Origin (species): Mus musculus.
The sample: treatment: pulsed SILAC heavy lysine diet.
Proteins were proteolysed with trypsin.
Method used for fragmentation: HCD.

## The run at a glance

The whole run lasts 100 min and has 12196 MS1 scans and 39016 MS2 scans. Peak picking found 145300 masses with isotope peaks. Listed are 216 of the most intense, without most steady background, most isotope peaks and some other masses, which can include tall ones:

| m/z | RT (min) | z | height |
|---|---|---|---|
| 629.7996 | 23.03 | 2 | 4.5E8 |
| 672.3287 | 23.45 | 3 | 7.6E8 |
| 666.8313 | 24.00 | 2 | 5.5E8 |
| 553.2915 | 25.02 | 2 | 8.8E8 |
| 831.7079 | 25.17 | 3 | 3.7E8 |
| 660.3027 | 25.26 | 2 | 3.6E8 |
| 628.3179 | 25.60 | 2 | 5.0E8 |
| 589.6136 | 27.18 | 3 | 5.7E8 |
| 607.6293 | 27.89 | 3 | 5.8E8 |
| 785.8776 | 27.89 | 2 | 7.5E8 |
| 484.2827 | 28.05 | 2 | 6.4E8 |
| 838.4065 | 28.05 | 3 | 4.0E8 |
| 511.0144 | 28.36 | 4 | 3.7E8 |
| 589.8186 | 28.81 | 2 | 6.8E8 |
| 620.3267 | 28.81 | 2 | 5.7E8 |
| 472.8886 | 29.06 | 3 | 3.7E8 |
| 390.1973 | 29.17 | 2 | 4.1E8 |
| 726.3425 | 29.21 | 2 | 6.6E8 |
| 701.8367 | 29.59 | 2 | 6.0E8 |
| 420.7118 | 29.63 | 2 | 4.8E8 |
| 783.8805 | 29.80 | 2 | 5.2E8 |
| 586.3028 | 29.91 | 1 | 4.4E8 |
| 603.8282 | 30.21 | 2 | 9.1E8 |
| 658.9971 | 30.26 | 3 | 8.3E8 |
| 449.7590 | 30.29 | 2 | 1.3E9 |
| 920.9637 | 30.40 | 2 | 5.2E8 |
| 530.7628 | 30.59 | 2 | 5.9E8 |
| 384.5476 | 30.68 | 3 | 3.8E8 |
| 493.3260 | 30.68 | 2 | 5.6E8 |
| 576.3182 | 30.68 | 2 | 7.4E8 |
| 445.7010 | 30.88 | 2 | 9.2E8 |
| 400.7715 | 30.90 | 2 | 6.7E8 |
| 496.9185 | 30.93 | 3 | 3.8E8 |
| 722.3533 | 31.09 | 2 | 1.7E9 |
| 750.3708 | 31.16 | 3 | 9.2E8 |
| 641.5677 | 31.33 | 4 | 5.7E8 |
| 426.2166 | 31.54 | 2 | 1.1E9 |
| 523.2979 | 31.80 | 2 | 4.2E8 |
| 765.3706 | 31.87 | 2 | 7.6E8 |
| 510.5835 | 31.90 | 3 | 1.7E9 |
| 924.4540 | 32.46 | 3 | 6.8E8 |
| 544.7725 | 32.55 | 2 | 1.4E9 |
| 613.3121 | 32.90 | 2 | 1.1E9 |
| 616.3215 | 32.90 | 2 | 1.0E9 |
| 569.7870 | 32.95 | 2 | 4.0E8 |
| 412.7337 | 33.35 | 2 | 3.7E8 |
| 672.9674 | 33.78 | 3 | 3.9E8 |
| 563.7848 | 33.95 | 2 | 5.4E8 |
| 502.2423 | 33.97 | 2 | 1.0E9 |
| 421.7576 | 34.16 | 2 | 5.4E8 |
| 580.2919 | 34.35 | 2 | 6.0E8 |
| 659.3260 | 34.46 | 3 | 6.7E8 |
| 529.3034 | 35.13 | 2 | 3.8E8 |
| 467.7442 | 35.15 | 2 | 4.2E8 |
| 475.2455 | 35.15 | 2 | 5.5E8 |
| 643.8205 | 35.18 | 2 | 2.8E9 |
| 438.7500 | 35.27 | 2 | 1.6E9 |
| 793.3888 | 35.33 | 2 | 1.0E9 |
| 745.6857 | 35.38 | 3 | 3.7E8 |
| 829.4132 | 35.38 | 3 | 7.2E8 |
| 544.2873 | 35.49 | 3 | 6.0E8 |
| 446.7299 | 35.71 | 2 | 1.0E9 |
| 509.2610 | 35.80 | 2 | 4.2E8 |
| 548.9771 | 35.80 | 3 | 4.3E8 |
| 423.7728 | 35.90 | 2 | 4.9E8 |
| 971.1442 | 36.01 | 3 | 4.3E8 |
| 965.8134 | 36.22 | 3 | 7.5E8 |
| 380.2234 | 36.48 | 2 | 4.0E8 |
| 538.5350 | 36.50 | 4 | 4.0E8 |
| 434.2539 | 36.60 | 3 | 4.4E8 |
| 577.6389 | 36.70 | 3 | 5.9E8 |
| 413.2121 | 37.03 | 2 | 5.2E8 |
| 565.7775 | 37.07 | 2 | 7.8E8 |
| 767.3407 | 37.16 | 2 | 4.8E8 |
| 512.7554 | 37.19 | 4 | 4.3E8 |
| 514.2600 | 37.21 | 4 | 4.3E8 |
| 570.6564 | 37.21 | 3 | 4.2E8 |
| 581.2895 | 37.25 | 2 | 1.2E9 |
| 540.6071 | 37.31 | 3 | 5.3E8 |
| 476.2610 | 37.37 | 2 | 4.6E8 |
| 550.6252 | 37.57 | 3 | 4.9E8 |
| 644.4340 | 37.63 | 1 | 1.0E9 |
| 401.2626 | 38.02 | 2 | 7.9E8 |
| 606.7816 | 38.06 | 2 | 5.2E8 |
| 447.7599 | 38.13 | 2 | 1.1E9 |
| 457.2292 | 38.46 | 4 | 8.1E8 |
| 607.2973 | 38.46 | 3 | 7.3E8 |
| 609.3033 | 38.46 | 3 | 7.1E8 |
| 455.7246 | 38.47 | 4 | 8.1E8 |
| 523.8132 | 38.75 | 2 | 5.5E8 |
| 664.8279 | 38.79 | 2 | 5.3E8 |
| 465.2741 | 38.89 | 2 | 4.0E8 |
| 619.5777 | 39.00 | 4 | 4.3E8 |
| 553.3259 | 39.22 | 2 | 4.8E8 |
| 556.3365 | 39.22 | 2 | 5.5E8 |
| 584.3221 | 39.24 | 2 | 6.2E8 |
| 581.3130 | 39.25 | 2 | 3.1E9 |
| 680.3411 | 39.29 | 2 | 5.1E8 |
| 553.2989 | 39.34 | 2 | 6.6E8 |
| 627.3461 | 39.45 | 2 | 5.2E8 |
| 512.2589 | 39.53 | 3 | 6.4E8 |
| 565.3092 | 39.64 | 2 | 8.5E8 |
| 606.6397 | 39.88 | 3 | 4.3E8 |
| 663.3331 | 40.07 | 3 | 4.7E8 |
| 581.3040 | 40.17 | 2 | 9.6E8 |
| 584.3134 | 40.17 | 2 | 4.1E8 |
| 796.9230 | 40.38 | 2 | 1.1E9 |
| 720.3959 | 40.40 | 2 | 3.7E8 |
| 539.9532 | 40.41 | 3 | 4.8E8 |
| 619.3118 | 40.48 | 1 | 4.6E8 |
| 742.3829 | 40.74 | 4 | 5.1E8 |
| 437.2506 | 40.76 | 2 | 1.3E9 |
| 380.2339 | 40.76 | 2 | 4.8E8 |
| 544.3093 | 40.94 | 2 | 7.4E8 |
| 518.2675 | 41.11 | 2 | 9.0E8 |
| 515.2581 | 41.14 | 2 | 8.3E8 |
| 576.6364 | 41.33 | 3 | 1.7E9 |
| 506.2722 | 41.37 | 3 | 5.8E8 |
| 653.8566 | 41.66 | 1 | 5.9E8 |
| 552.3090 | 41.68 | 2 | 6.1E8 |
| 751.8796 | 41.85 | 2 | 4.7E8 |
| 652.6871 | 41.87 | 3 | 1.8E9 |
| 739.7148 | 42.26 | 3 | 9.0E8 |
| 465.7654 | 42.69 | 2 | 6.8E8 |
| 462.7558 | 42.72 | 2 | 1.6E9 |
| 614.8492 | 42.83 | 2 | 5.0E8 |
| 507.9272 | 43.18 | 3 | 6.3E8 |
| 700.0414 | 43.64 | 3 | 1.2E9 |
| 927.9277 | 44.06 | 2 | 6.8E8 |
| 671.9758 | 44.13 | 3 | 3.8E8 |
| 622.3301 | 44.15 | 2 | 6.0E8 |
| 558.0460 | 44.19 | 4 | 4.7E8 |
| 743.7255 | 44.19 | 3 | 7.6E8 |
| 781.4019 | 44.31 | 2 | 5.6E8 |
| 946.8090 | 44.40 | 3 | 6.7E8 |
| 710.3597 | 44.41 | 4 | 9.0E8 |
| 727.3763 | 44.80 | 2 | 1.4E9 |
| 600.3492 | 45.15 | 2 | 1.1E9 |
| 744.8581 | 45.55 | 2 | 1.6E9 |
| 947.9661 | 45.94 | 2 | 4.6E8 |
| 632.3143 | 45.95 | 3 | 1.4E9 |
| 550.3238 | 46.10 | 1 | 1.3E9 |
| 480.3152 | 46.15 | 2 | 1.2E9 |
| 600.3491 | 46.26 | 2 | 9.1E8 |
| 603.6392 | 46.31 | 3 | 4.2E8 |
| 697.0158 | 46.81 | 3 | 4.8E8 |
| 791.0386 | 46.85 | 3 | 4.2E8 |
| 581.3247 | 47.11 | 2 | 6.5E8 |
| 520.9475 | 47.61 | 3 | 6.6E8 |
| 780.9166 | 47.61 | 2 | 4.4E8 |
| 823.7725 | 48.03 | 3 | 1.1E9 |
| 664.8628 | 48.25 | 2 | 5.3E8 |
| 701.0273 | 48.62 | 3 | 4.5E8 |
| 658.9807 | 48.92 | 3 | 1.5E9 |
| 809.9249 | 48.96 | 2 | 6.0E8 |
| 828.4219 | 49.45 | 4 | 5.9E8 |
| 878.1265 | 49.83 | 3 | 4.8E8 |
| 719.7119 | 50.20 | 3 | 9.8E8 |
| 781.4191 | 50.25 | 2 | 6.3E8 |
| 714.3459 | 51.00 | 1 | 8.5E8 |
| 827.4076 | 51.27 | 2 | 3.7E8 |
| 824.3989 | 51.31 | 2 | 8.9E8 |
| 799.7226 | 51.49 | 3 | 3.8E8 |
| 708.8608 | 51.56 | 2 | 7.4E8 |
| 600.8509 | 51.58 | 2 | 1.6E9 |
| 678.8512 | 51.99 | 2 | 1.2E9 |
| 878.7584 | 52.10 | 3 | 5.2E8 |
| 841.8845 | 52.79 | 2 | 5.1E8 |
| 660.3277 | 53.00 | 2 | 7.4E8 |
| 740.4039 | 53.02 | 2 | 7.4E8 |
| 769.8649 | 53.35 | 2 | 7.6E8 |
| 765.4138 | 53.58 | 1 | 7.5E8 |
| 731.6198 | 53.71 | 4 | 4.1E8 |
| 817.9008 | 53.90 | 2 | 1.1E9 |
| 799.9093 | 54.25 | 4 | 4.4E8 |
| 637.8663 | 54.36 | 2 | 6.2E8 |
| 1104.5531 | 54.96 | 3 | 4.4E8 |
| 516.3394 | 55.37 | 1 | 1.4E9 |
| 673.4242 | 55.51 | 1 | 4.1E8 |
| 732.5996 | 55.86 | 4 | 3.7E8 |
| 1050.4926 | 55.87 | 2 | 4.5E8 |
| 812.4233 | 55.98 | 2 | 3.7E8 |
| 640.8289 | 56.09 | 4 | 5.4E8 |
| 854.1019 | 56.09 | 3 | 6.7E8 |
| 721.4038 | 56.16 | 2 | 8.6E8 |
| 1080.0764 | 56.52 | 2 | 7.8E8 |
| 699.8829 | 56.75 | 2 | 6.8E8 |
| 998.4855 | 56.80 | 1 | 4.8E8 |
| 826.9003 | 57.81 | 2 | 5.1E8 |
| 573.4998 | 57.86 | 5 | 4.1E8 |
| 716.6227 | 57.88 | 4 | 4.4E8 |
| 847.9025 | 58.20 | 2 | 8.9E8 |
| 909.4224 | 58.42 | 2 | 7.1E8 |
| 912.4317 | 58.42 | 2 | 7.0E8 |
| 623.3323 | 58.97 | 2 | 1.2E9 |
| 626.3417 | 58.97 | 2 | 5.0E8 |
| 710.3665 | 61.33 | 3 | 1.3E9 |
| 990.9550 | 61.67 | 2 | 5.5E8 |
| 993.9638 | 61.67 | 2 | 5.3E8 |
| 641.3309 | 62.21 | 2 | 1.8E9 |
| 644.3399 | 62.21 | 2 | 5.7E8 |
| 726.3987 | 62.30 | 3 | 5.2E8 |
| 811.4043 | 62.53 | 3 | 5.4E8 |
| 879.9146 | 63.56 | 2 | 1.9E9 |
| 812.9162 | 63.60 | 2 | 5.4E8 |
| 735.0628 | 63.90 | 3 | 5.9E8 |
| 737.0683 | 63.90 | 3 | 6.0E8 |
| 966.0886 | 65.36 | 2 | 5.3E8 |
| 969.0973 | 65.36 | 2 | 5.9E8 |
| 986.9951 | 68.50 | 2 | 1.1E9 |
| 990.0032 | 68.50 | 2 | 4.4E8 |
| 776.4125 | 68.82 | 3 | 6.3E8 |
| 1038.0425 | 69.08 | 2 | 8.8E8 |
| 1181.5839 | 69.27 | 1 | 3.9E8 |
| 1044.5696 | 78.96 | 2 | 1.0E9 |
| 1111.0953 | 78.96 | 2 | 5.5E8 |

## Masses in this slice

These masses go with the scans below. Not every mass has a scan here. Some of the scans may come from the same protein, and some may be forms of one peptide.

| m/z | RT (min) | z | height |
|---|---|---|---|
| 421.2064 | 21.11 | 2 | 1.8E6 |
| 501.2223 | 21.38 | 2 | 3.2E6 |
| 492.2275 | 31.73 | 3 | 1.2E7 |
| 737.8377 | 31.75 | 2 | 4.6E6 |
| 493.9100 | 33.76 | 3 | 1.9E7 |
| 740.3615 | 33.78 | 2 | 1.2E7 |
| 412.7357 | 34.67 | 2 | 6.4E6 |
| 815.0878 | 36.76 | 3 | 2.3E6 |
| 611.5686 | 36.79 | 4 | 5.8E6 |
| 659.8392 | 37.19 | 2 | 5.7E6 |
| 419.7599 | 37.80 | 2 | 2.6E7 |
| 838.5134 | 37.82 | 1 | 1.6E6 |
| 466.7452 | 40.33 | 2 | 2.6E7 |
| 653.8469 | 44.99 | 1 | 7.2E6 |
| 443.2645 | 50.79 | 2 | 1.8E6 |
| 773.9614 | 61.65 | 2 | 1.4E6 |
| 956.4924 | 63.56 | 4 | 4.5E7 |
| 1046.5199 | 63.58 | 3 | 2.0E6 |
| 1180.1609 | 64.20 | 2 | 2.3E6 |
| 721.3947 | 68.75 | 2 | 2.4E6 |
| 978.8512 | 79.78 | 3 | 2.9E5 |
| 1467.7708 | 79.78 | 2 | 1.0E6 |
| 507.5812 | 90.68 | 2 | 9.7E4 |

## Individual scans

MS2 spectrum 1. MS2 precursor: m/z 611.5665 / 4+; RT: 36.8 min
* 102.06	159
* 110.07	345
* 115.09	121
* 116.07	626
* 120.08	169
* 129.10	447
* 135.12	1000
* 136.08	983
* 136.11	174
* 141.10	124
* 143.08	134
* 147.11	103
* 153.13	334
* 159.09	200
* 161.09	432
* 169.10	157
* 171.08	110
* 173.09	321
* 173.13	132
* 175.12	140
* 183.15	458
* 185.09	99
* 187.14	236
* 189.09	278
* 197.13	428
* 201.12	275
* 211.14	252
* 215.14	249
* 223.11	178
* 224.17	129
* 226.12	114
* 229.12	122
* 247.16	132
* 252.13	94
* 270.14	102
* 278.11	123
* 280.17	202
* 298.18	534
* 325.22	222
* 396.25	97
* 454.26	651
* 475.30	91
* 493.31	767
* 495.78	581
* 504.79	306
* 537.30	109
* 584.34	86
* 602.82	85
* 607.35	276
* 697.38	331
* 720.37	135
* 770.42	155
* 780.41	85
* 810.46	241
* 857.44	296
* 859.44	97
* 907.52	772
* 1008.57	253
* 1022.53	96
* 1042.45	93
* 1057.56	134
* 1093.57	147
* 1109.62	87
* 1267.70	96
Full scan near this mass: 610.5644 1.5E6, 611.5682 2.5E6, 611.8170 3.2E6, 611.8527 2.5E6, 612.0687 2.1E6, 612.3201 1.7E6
Assigned peaks: 153.13 (y1), 224.17 (y2), 325.22 (y3), 396.25 (y4), 493.31 (y5), 247.16 (y5(2+)), 607.35 (y6), 770.42 (y7), 857.44 (y8), 1057.56 (y10), 1267.70 (y12), 189.09 (b2), 1042.45 (b10), 135.12 (y1-18), 136.11 (y1-17), 475.30 (y5-18), 171.08 (b2-18), 161.09 (a2), 252.13 (internal-PAT-18), 270.14 (internal-PAT), 280.17 (internal-PLS-18), 298.18 (internal-PLS), 102.06 (imm E), 110.07 (imm H), 136.08 (imm Y)
Leading candidate: TSEANHDSSLK[+6.0201]PLSISYNPATAK[+6.0201] (0.99)
From: Carbonic anhydrase 1 (Ca1, P13634)

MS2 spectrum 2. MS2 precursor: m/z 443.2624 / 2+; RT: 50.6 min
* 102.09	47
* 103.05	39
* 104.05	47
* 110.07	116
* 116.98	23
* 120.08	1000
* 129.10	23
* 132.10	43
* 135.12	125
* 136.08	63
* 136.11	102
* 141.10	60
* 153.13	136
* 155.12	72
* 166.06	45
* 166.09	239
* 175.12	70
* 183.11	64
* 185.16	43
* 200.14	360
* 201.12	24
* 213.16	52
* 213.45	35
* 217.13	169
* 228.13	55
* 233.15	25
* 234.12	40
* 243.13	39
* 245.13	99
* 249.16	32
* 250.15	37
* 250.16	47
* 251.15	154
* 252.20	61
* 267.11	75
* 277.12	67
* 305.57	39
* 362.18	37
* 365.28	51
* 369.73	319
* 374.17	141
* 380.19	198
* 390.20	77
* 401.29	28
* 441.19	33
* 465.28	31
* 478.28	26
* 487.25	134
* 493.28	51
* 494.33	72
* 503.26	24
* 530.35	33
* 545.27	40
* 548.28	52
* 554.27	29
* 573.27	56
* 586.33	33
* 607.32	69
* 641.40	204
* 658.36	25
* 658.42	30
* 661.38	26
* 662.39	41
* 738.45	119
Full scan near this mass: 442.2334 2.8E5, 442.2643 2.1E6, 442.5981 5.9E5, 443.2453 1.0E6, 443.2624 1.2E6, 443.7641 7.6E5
Assigned peaks: 153.13 (y1), 252.20 (y2), 365.28 (y3), 494.33 (y4), 641.40 (y5), 738.45 (y6), 369.73 (y6(2+)), 245.13 (b2), 135.12 (y1-18), 136.11 (y1-17), 217.13 (a2), 185.16 (internal-LV-28), 213.16 (internal-LV), 243.13 (internal-EL), 277.12 (internal-FE), 374.17 (internal-PFE), 390.20 (internal-FEL), 487.25 (internal-PFEL), 586.33 (internal-PFELV), 120.08 (imm F)
Leading candidate: FPFELVK[+6.0201] (0.50); or FPFEIVK[+6.0201] (0.50)
From: Dynamin-1 (Dnm1, P39053) (or a close relative)

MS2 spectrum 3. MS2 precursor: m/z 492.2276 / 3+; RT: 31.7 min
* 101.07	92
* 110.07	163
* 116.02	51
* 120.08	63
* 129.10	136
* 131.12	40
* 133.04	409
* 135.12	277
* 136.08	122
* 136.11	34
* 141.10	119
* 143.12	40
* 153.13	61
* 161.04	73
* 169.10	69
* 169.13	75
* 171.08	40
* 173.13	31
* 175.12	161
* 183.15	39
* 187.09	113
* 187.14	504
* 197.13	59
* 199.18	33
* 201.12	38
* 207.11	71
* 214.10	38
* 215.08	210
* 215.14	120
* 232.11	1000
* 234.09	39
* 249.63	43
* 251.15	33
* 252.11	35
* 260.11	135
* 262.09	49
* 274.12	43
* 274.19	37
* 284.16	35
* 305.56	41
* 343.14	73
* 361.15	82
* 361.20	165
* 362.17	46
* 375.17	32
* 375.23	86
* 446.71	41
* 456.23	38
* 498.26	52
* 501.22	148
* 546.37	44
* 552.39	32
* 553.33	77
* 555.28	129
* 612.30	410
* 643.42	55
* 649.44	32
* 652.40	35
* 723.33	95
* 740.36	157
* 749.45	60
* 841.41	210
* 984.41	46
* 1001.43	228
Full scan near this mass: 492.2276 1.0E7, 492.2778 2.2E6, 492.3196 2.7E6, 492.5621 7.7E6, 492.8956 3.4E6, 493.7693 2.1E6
Assigned peaks: 175.12 (y1), 361.20 (y2), 498.26 (y3), 249.63 (y3(2+)), 555.28 (y4), 612.30 (y5), 740.36 (y6), 841.41 (y7), 1001.43 (y8), 501.22 (y8(2+)), 260.11 (b2), 361.15 (b3), 723.33 (y6-17), 362.17 (y6-17(2+)), 984.41 (y8-17), 343.14 (b3-18), 456.23 (b4-18), 133.04 (a1), 232.11 (a2), 173.13 (internal-VT-28), 187.14 (internal-TL-28), 197.13 (internal-TL-18), 201.12 (internal-VT), 215.14 (internal-TL), 234.09 (internal-C[+57.0215]T-28), 252.11 (internal-GGH), 262.09 (internal-C[+57.0215]T), 274.12 (internal-LC[+57.0215]), 375.17 (internal-TLC[+57.0215]), 101.07 (imm Q), 110.07 (imm H)
Leading candidate: C[+57.0215]VTLC[+57.0215]TQGGHWR (0.99)
From: Bone marrow proteoglycan (Prg2, Q61878)

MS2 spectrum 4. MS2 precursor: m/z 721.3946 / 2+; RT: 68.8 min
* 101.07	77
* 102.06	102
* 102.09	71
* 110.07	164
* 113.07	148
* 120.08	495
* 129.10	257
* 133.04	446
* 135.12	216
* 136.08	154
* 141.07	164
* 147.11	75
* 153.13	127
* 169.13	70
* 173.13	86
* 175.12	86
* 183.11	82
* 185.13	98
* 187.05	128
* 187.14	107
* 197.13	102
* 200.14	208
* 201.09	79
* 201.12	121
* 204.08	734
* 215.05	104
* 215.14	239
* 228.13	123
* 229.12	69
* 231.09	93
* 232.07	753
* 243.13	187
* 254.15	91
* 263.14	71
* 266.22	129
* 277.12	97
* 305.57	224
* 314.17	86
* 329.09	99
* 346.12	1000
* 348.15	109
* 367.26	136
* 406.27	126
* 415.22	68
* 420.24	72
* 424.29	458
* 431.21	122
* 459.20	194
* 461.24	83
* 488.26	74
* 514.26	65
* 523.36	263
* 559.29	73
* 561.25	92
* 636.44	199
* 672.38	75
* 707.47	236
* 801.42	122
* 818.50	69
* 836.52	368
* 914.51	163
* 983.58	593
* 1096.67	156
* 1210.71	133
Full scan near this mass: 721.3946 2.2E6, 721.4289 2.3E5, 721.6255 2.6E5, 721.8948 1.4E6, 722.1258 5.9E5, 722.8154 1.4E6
Assigned peaks: 153.13 (y1), 266.22 (y2), 367.26 (y3), 424.29 (y4), 523.36 (y5), 636.44 (y6), 707.47 (y7), 836.52 (y8), 983.58 (y9), 1096.67 (y10), 1210.71 (y11), 232.07 (b2), 346.12 (b3), 459.20 (b4), 135.12 (y1-18), 406.27 (y4-18), 818.50 (y8-18), 329.09 (b3-17), 133.04 (a1), 204.08 (a2), 431.21 (a4), 185.13 (internal-AL), 187.14 (internal-TL-28), 197.13 (internal-TL-18), 200.14 (internal-NL-28), 201.09 (internal-EA), 215.14 (internal-TL), 228.13 (internal-NL), 277.12 (internal-FE), 314.17 (internal-EAL), 348.15 (internal-FEA), 461.24 (internal-LFEA), 102.06 (imm E), 120.08 (imm F)
Leading candidate: C[+57.0215]ANLFEALVGTLK[+6.0201] (0.99)
From: Costars family protein ABRACL (Abracl, Q4KML4)

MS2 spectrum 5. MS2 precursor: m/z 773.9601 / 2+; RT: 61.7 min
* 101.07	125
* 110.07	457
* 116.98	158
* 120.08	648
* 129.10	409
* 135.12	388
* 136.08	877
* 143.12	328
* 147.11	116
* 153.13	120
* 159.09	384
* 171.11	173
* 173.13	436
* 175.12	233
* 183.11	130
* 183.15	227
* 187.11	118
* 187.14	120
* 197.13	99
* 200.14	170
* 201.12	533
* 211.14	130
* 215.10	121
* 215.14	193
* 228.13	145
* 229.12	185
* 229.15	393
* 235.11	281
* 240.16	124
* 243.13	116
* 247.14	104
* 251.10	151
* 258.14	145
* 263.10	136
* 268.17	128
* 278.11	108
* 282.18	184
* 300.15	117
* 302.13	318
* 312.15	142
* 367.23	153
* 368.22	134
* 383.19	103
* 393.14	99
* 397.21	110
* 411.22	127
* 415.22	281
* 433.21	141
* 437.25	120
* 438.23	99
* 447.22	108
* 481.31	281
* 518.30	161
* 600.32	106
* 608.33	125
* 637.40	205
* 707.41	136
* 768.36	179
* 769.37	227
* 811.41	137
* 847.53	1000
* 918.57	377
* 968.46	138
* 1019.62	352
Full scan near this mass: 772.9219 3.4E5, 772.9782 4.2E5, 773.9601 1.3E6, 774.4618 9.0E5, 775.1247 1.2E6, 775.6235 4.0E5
Assigned peaks: 153.13 (y1), 240.16 (y2), 368.22 (y3), 481.31 (y4), 637.40 (y6), 847.53 (y8), 918.57 (y9), 1019.62 (y10), 201.12 (b2), 415.22 (b4), 135.12 (y1-18), 367.23 (y7-17(2+)), 183.11 (b2-18), 282.18 (b3-18), 397.21 (b4-18), 173.13 (a2), 268.17 (internal-PLG), 302.13 (internal-SVD), 101.07 (imm Q)
Leading candidate: LSVDLTAPLGVLQSK[+6.0201] (0.99)
From: Myb-binding protein 1A (Mybbp1a, Q7TPV4)

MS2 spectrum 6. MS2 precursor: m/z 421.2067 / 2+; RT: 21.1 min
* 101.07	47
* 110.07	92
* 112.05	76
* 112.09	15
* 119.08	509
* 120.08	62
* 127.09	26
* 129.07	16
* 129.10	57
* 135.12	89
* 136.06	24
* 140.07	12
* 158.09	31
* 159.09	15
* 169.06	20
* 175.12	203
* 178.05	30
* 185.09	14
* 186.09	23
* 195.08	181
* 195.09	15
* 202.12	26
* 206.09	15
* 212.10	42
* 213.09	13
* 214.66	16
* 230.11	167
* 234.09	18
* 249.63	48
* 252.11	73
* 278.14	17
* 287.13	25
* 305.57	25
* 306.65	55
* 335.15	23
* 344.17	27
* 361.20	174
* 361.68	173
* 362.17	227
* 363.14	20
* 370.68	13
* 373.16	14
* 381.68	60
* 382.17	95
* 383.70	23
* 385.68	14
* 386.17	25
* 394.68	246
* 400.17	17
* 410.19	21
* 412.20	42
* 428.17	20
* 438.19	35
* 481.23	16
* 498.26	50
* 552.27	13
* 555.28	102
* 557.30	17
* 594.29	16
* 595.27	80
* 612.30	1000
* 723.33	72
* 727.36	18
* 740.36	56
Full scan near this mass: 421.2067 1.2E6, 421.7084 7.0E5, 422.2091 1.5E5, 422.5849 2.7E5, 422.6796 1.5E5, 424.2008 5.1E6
Relative to scan 3, this peptide measures about 633.26 Da lighter. The peaks in common include that scan's y1, y2, y3, y4, y5 and y6.
Assigned peaks: 175.12 (y1), 361.20 (y2), 498.26 (y3), 555.28 (y4), 278.14 (y4(2+)), 612.30 (y5), 306.65 (y5(2+)), 740.36 (y6), 370.68 (y6(2+)), 230.11 (b2), 287.13 (b3), 158.09 (y1-17), 344.17 (y2-17), 481.23 (y3-17), 595.27 (y5-17), 723.33 (y6-17), 362.17 (y6-17(2+)), 212.10 (b2-18), 213.09 (b2-17), 202.12 (a2), 412.20 (p-18(2+)), 186.09 (internal-QG), 195.09 (internal-GH), 252.11 (internal-GGH), 438.19 (internal-GGHW), 101.07 (imm Q), 110.07 (imm H), 112.09 (imm R-17), 159.09 (imm W)
Leading candidate: TQGGHWR (0.99)
From: Bone marrow proteoglycan (Prg2, Q61878)

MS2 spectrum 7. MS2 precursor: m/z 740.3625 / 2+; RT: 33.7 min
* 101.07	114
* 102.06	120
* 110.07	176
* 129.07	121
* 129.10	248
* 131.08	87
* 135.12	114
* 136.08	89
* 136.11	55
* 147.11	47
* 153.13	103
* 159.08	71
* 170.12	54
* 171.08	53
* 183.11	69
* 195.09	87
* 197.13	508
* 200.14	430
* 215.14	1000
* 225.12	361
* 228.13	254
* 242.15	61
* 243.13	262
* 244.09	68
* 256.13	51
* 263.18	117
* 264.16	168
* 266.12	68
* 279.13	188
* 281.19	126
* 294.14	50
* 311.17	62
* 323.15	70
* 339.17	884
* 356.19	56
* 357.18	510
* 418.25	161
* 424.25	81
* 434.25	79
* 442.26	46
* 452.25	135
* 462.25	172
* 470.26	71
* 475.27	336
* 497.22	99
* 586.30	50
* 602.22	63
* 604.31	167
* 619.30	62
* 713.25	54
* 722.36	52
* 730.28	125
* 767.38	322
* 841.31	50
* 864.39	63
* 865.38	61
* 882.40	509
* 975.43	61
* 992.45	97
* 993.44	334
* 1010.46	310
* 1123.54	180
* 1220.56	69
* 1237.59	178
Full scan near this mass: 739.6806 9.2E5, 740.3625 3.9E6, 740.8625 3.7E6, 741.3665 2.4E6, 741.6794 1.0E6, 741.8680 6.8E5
Assigned peaks: 153.13 (y1), 281.19 (y2), 418.25 (y3), 475.27 (y4), 604.31 (y5), 767.38 (y6), 882.40 (y7), 1010.46 (y8), 1123.54 (y9), 1237.59 (y10), 619.30 (y10(2+)), 243.13 (b2), 357.18 (b3), 470.26 (b4), 135.12 (y1-18), 136.11 (y1-17), 263.18 (y2-18), 264.16 (y2-17), 586.30 (y5-18), 864.39 (y7-18), 865.38 (y7-17), 992.45 (y8-18), 993.44 (y8-17), 497.22 (y8-17(2+)), 1220.56 (y10-17), 225.12 (b2-18), 339.17 (b3-18), 452.25 (b4-18), 102.06 (a1), 215.14 (a2), 442.26 (a4), 195.09 (internal-GH), 200.14 (internal-IN-28), 228.13 (internal-IN), 242.15 (internal-LQ), 244.09 (internal-QD), 266.12 (internal-HQ), 323.15 (internal-GHQ), 356.19 (internal-NLQ), 101.07 (imm Q), 110.07 (imm H), 136.08 (imm Y)
Leading candidate: EINLQDYEGHQK[+6.0201] (0.99)
From: Fibrinogen alpha chain (Fga, E9PV24)

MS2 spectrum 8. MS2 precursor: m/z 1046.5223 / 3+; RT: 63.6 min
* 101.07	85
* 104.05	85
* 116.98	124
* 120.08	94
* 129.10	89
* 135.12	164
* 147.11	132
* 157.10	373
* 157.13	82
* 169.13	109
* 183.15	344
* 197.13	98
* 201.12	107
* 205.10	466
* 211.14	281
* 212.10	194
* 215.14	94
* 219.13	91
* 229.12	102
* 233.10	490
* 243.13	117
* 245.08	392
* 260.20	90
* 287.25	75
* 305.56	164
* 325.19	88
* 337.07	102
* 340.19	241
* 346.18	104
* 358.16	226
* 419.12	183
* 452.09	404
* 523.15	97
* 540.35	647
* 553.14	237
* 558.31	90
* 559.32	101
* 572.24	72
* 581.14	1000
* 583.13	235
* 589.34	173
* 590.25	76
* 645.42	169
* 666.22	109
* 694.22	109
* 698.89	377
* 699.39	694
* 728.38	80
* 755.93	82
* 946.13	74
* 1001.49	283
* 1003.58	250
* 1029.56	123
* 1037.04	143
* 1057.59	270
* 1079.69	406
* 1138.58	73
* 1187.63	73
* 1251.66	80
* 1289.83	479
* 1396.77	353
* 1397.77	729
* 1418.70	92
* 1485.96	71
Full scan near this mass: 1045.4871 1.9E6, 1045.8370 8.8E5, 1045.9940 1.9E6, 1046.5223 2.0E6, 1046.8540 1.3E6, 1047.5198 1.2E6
Assigned peaks: 287.25 (y2), 1079.69 (y10), 540.35 (y10(2+)), 1289.83 (y12), 645.42 (y12(2+)), 1485.96 (y14), 233.10 (b2), 346.18 (b3), 590.25 (b5), 135.12 (y1-18), 572.24 (b5-18), 205.10 (a2), 325.19 (internal-LPN), 358.16 (internal-LED), 419.12 (internal-GMDD), 104.05 (imm M)
Leading candidate: TMLEDLGMDDEGDDDPVPLPNVNAAILK[+6.0201]K[+6.0201] (0.90)
From: S-phase kinase-associated protein 1 (Skp1, Q9WTX5)

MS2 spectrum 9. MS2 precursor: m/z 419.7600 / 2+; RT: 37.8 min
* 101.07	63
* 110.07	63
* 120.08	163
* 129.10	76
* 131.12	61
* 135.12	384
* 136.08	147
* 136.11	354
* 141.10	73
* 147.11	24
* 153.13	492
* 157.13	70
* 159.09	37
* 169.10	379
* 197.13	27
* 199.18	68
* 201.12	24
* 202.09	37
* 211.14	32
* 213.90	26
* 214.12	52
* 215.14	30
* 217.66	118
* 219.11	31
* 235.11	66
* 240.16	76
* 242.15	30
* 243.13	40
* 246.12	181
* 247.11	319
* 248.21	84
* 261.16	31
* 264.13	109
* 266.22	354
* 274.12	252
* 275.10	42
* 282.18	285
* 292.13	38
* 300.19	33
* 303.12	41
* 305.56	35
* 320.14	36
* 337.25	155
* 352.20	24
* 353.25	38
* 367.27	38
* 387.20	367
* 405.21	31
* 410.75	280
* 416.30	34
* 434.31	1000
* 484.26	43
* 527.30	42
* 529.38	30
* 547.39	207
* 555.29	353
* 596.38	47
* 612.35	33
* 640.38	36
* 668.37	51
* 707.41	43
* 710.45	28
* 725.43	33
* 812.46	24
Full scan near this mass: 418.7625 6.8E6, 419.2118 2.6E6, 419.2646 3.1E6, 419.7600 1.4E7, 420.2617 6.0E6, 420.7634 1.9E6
Assigned peaks: 153.13 (y1), 266.22 (y2), 337.25 (y3), 434.31 (y4), 217.66 (y4(2+)), 547.39 (y5), 710.45 (y6), 292.13 (b2), 405.21 (b3), 135.12 (y1-18), 136.11 (y1-17), 248.21 (y2-18), 416.30 (y4-18), 274.12 (b2-18), 275.10 (b2-17), 387.20 (b3-18), 484.26 (b4-18), 555.29 (b5-18), 668.37 (b6-18), 101.07 (a1), 264.13 (a2), 410.75 (p-18(2+)), 141.10 (internal-PA-28), 169.10 (internal-PA), 211.14 (internal-LP), 282.18 (internal-LPA), 136.08 (imm Y)
Leading candidate: QYLPALK[+6.0201] (0.99)
From: Fibrinogen alpha chain (Fga, E9PV24)

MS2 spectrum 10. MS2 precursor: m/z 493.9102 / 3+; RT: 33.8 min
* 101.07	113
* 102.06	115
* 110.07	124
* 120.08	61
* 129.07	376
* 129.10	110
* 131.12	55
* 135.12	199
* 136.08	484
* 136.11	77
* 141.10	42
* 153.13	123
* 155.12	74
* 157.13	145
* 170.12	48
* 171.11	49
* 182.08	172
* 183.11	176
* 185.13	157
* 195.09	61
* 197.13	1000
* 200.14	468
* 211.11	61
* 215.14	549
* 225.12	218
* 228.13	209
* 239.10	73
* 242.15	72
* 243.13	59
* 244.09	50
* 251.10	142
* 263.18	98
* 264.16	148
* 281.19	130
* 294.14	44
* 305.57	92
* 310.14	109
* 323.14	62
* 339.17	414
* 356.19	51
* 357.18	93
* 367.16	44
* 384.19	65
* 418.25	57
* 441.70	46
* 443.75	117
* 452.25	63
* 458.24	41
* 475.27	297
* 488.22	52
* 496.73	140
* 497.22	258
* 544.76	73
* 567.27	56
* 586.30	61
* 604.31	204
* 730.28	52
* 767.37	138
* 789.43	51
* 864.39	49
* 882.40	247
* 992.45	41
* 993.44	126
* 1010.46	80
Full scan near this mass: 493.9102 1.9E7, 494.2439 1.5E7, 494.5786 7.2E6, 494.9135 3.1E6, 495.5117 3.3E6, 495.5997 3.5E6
The same neutral mass as scan 7, at another charge and at about the same time. The peaks in common include that scan's y1, y2, y3, y4, y5, y6, y7 and y8.
Assigned peaks: 153.13 (y1), 281.19 (y2), 418.25 (y3), 475.27 (y4), 604.31 (y5), 767.37 (y6), 384.19 (y6(2+)), 882.40 (y7), 441.70 (y7(2+)), 1010.46 (y8), 243.13 (b2), 357.18 (b3), 135.12 (y1-18), 136.11 (y1-17), 263.18 (y2-18), 264.16 (y2-17), 458.24 (y4-17), 586.30 (y5-18), 294.14 (y5-17(2+)), 864.39 (y7-18), 992.45 (y8-18), 993.44 (y8-17), 496.73 (y8-18(2+)), 497.22 (y8-17(2+)), 225.12 (b2-18), 339.17 (b3-18), 452.25 (b4-18), 102.06 (a1), 215.14 (a2), 195.09 (internal-GH), 200.14 (internal-IN-28), 228.13 (internal-IN), 242.15 (internal-LQ), 244.09 (internal-QD), 323.14 (internal-GHQ), 356.19 (internal-NLQ), 101.07 (imm Q), 110.07 (imm H), 136.08 (imm Y)
Leading candidate: EINLQDYEGHQK[+6.0201] (0.99)
From: Fibrinogen alpha chain (Fga, E9PV24)

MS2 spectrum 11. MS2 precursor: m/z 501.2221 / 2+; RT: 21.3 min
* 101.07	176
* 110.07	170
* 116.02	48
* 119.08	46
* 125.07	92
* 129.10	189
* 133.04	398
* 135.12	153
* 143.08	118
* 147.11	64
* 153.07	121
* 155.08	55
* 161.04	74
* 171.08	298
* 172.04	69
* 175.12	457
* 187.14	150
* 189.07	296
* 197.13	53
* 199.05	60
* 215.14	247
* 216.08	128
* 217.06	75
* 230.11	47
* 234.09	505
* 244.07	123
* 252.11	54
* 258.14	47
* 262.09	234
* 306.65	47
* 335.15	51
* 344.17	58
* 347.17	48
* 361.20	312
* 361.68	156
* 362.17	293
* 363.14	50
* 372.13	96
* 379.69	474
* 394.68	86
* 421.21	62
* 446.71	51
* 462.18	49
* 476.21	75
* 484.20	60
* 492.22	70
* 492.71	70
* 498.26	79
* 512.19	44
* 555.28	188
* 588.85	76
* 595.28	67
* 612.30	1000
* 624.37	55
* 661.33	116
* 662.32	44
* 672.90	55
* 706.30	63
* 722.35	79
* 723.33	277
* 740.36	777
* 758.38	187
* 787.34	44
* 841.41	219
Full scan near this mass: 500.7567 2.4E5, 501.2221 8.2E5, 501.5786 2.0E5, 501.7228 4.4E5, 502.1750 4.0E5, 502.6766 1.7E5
Relative to scan 6, the neutral mass is about 160.03 Da heavier. Recurring here: that scan's y1, y2, y3, y4, y5, y5(2+) and y6.
Assigned peaks: 175.12 (y1), 361.20 (y2), 498.26 (y3), 555.28 (y4), 612.30 (y5), 306.65 (y5(2+)), 740.36 (y6), 841.41 (y7), 421.21 (y7(2+)), 262.09 (b2), 344.17 (y2-17), 595.28 (y5-17), 723.33 (y6-17), 362.17 (y6-17(2+)), 244.07 (b2-18), 372.13 (b3-18), 133.04 (a1), 234.09 (a2), 492.22 (p-18(2+)), 492.71 (p-17(2+)), 230.11 (internal-TQ), 252.11 (internal-GGH), 101.07 (imm Q), 110.07 (imm H)
Leading candidate: C[+57.0215]TQGGHWR (0.99)
From: Bone marrow proteoglycan (Prg2, Q61878)

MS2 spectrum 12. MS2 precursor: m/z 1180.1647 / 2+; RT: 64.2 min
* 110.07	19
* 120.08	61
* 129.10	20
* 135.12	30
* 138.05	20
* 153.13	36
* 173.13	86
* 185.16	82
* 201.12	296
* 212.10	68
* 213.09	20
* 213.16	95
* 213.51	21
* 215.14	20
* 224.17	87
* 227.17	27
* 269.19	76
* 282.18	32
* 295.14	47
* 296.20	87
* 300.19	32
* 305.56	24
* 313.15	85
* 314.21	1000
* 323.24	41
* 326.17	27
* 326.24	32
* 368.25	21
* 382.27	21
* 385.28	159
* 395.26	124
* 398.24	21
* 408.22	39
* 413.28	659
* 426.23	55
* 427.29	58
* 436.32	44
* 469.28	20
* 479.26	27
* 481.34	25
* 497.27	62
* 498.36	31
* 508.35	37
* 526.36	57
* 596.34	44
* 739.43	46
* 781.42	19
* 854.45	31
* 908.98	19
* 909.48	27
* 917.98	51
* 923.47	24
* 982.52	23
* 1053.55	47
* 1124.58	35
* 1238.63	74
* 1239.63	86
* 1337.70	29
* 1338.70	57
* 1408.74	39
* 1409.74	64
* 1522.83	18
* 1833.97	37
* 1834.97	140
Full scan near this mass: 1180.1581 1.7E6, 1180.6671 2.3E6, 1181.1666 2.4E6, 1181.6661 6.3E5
Assigned peaks: 153.13 (y1), 224.17 (y2), 323.24 (y3), 436.32 (y4), 739.43 (y7), 854.45 (y8), 982.52 (y9), 1053.55 (y10), 1124.58 (y11), 1238.63 (y12), 1337.70 (y13), 1408.74 (y14), 1833.97 (y18), 201.12 (b2), 314.21 (b3), 413.28 (b4), 526.36 (b5), 135.12 (y1-18), 908.98 (y18-17(2+)), 296.20 (b3-18), 395.26 (b4-18), 508.35 (b5-18), 173.13 (a2), 385.28 (a4), 498.36 (a5), 185.16 (internal-LV-28), 212.10 (internal-PN), 213.16 (internal-LV), 215.14 (internal-TL), 227.17 (internal-LL), 295.14 (internal-PNT-18), 313.15 (internal-PNT), 326.24 (internal-LLV), 398.24 (internal-LAVN), 426.23 (internal-IPNT), 497.27 (internal-PNTLA), 596.34 (internal-PNTLAV), 909.48 (y18-17(2+)+i), 1239.63 (y12+i), 1409.74 (y14+i)
Leading candidate: SLLVIPNTLAVNAAQDSTDLVAK[+6.0201] (0.99)
From: T-complex protein 1 subunit alpha (Tcp1, P11983)

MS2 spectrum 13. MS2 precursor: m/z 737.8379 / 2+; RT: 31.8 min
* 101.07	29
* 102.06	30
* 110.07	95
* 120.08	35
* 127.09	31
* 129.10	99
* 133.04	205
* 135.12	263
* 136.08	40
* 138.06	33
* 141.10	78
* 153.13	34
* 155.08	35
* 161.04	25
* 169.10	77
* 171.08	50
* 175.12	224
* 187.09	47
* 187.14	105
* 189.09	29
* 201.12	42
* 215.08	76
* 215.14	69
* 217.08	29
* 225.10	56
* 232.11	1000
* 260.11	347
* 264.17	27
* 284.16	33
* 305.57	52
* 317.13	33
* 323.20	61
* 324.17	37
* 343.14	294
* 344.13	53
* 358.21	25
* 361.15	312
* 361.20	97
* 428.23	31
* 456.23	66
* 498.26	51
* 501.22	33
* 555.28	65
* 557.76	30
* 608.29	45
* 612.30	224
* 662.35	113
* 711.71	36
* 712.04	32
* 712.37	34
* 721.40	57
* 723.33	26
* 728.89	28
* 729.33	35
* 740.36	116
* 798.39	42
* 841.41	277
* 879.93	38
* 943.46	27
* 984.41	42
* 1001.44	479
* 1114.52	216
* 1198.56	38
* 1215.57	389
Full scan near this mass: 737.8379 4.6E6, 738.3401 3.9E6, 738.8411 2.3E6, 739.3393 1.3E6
The same neutral mass as scan 3, in a different charge state and at about the same time. The peaks in common include that scan's y2, y3, y4, y5, y6, y7, y8 and y8(2+).
Assigned peaks: 175.12 (y1), 361.20 (y2), 498.26 (y3), 555.28 (y4), 612.30 (y5), 740.36 (y6), 841.41 (y7), 1001.44 (y8), 501.22 (y8(2+)), 1114.52 (y9), 557.76 (y9(2+)), 1215.57 (y10), 608.29 (y10(2+)), 260.11 (b2), 361.15 (b3), 723.33 (y6-17), 984.41 (y8-17), 343.14 (b3-18), 456.23 (b4-18), 133.04 (a1), 232.11 (a2), 187.14 (internal-TL-28), 201.12 (internal-VT), 215.14 (internal-TL), 101.07 (imm Q), 110.07 (imm H)
Leading candidate: C[+57.0215]VTLC[+57.0215]TQGGHWR (0.99)
From: Bone marrow proteoglycan (Prg2, Q61878)

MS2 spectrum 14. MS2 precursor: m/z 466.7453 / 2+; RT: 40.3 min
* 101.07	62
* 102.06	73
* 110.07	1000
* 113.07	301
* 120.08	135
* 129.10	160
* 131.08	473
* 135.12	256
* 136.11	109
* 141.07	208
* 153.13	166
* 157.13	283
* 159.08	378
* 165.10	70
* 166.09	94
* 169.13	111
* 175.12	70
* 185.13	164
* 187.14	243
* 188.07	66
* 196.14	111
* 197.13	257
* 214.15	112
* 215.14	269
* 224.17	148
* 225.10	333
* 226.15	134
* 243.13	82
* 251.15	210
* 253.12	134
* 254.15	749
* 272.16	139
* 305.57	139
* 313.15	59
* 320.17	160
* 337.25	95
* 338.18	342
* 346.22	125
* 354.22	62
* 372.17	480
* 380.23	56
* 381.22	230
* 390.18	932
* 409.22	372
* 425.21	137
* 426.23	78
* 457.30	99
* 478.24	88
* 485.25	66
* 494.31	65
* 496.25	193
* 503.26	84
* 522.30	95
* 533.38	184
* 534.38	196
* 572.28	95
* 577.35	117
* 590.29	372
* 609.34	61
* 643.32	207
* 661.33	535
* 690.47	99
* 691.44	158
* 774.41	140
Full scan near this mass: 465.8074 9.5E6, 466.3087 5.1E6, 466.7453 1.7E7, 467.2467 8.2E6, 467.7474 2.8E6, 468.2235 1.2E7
Assigned peaks: 166.09 (y1), 253.12 (y2), 390.18 (y3), 503.26 (y4), 590.29 (y5), 661.33 (y6), 774.41 (y7), 159.08 (b2), 272.16 (b3), 372.17 (y3-18), 485.25 (y4-18), 572.28 (y5-18), 643.32 (y6-18), 141.07 (b2-18), 254.15 (b3-18), 131.08 (a2), 157.13 (internal-LA-28), 185.13 (internal-LA), 187.14 (internal-TL-28), 197.13 (internal-TL-18), 215.14 (internal-TL), 225.10 (internal-HS), 251.15 (internal-IH), 320.17 (internal-SIH-18), 338.18 (internal-SIH), 409.22 (internal-ASIH), 425.21 (internal-SIHS), 110.07 (imm H), 120.08 (imm F)
Leading candidate: GTLASIHSF (0.99)
From: Bone marrow proteoglycan (Prg2, Q61878)

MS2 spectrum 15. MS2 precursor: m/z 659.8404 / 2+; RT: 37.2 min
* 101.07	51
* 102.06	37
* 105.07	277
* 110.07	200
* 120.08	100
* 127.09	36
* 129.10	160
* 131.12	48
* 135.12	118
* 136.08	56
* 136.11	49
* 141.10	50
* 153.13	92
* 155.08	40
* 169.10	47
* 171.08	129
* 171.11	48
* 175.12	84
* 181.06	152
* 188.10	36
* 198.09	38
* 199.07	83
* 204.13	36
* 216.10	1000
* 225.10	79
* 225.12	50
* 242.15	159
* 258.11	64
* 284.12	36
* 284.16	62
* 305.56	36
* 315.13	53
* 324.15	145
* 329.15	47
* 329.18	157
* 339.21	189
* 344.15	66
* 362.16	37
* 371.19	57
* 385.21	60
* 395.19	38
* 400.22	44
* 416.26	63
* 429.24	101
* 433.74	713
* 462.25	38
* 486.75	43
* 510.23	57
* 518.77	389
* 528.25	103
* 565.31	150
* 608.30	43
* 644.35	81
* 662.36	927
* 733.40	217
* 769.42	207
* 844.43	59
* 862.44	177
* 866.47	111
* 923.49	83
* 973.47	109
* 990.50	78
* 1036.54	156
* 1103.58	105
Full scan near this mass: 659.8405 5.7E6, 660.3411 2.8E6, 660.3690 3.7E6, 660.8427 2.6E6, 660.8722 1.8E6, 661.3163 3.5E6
Assigned peaks: 153.13 (y1), 339.21 (y2), 565.31 (y4), 662.36 (y5), 733.40 (y6), 862.44 (y7), 990.50 (y8), 1103.58 (y9), 216.10 (b2), 329.18 (b3), 135.12 (y1-18), 136.11 (y1-17), 644.35 (y5-18), 844.43 (y7-18), 973.47 (y8-17), 486.75 (y8-18(2+)), 198.09 (b2-18), 199.07 (b2-17), 188.10 (a2), 141.10 (internal-AP-28), 169.10 (internal-AP), 242.15 (internal-QL), 258.11 (internal-QE), 324.15 (internal-PPE), 329.15 (internal-QEA), 371.19 (internal-LQE), 395.19 (internal-EAPP), 510.23 (internal-PPEW), 101.07 (imm Q), 102.06 (imm E)
Leading candidate: SQLQEAPPEWK[+6.0201] (0.99)
From: Fibrinogen alpha chain (Fga, E9PV24)

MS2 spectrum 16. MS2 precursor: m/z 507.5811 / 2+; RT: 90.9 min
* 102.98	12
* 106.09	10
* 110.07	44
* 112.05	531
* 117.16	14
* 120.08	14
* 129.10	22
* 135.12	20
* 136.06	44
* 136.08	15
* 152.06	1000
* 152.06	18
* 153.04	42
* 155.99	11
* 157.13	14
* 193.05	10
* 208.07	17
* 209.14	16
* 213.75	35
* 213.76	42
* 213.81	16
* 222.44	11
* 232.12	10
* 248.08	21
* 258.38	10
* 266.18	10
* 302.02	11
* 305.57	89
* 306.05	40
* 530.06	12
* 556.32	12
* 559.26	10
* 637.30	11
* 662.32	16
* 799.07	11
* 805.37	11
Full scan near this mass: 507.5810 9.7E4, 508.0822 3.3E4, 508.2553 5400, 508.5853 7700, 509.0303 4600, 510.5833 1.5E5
Assigned peaks: no ion series assigned
Leading candidate: unknown

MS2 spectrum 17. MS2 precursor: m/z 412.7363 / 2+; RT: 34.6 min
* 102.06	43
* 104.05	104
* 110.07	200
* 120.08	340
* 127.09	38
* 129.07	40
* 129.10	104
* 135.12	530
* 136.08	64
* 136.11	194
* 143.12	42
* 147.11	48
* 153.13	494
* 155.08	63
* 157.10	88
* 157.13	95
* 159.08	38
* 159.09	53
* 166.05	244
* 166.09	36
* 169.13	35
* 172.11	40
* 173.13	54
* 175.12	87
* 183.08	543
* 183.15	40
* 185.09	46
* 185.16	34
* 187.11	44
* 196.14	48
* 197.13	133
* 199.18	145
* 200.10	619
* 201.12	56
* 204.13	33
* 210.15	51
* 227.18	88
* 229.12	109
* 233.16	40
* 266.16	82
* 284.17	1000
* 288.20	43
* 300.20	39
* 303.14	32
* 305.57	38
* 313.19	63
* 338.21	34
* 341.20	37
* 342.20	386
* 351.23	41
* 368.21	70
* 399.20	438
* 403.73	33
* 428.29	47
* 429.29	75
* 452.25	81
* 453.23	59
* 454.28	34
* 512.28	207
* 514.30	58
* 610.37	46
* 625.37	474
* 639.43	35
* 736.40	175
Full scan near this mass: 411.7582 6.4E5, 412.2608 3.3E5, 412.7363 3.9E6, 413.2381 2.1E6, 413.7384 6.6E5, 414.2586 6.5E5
Assigned peaks: 153.13 (y1), 284.17 (y2), 399.20 (y3), 512.28 (y4), 625.37 (y5), 200.10 (b2), 313.19 (b3), 135.12 (y1-18), 136.11 (y1-17), 266.16 (y2-18), 736.40 (y6-17), 368.21 (y6-18(2+)), 183.08 (b2-17), 172.11 (a2), 403.73 (p-18(2+)), 199.18 (internal-LI-28), 201.12 (internal-ID-28), 227.18 (internal-LI), 229.12 (internal-ID), 342.20 (internal-LID), 104.05 (imm M)
Leading candidate: AQLIDMK[+6.0201] (0.99)
From: Fibrinogen alpha chain (Fga, E9PV24)

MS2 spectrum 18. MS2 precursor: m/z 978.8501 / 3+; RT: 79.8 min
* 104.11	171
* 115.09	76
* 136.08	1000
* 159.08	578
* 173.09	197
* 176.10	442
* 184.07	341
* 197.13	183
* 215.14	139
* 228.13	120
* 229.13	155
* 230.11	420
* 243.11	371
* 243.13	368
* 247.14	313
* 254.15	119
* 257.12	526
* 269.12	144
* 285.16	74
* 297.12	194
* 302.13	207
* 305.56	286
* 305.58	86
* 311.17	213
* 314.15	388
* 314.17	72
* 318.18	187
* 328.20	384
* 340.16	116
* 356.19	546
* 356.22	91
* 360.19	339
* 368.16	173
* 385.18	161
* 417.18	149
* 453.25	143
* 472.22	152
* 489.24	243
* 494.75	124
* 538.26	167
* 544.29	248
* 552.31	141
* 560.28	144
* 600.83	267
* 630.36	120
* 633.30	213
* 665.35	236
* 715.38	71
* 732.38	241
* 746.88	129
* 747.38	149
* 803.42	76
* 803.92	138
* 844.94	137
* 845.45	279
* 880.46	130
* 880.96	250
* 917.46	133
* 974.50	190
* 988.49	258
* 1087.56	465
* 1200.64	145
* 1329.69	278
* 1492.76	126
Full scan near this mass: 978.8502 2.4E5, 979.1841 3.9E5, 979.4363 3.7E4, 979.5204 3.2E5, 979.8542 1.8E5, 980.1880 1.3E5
Assigned peaks: 176.10 (y1), 247.14 (y2), 318.18 (y3), 489.24 (y5), 560.28 (y6), 665.35 (y13(2+)), 228.13 (b3), 285.16 (b4), 356.19 (b5), 453.25 (b6), 552.31 (b7), 715.38 (b8), 917.46 (b10), 988.49 (b11), 1087.56 (b12), 1200.64 (b13), 1329.69 (b14), 1492.76 (b15), 159.08 (y1-17), 229.13 (y2-18), 230.11 (y2-17), 472.22 (y5-17), 328.20 (a5), 173.09 (internal-TA), 197.13 (internal-PV), 215.14 (internal-LT), 243.11 (internal-AGN), 243.13 (internal-LE), 257.12 (internal-NAA), 302.13 (internal-TAE), 314.15 (internal-AGNA), 314.17 (internal-AEI), 356.22 (internal-EIL), 360.19 (internal-PVY), 633.30 (internal-PVYMAA), 136.08 (imm Y)
Leading candidate: VGAGAPVYMAAVLEYLTAEILELAGNAAR[+0.9840] (0.90)
From: Histone H2A type 2-A (Hist2h2aa1, Q6GSS7) (or a close relative)

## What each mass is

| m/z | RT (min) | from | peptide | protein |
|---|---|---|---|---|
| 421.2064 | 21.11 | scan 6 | TQGGHWR | Prg2 |
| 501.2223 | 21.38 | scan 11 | C[+57.0215]TQGGHWR | Prg2 |
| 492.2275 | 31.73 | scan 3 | C[+57.0215]VTLC[+57.0215]TQGGHWR | Prg2 |
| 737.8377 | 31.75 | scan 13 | C[+57.0215]VTLC[+57.0215]TQGGHWR | Prg2 |
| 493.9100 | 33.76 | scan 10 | EINLQDYEGHQK[+6.0201] | Fga |
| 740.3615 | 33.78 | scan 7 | EINLQDYEGHQK[+6.0201] | Fga |
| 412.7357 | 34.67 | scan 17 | AQLIDMK[+6.0201] | Fga |
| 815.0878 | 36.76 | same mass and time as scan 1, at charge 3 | TSEANHDSSLK[+6.0201]PLSISYNPATAK[+6.0201] | Ca1 |
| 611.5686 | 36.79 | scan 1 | TSEANHDSSLK[+6.0201]PLSISYNPATAK[+6.0201] | Ca1 |
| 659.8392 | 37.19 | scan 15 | SQLQEAPPEWK[+6.0201] | Fga |
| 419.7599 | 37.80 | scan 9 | QYLPALK[+6.0201] | Fga |
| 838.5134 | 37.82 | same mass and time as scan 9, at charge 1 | QYLPALK[+6.0201] | Fga |
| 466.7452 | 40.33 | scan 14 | GTLASIHSF | Prg2 |
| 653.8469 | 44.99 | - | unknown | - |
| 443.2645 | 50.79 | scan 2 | FPFELVK[+6.0201] (I or L uncertain) | Dnm1 (or a close relative) |
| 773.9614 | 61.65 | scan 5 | LSVDLTAPLGVLQSK[+6.0201] | Mybbp1a |
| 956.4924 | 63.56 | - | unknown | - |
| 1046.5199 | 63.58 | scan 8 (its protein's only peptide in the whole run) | TMLEDLGMDDEGDDDPVPLPNVNAAILK[+6.0201]K[+6.0201] | Skp1 (rests on one peptide) |
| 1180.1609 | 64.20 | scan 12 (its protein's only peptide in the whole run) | SLLVIPNTLAVNAAQDSTDLVAK[+6.0201] | Tcp1 (rests on one peptide) |
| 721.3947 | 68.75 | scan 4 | C[+57.0215]ANLFEALVGTLK[+6.0201] | Abracl |
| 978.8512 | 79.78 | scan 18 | VGAGAPVYMAAVLEYLTAEILELAGNAAR[+0.9840] | Hist2h2aa1 (or a close relative) |
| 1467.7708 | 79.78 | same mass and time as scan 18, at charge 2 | VGAGAPVYMAAVLEYLTAEILELAGNAAR[+0.9840] | Hist2h2aa1 (or a close relative) |
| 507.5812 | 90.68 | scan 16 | unknown | - |

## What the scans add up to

- Scans 3, 6, 11, 13 and 14: 4 peptides of Bone marrow proteoglycan (Prg2, Q61878). These scans cover residues 132-140 and 198-209 of its 223 residues.
- Scans 7, 9, 10, 15 and 17: 4 peptides of Fibrinogen alpha chain (Fga, E9PV24). These scans cover residues 162-168, 192-203, 220-226 and 240-250 of its 789 residues.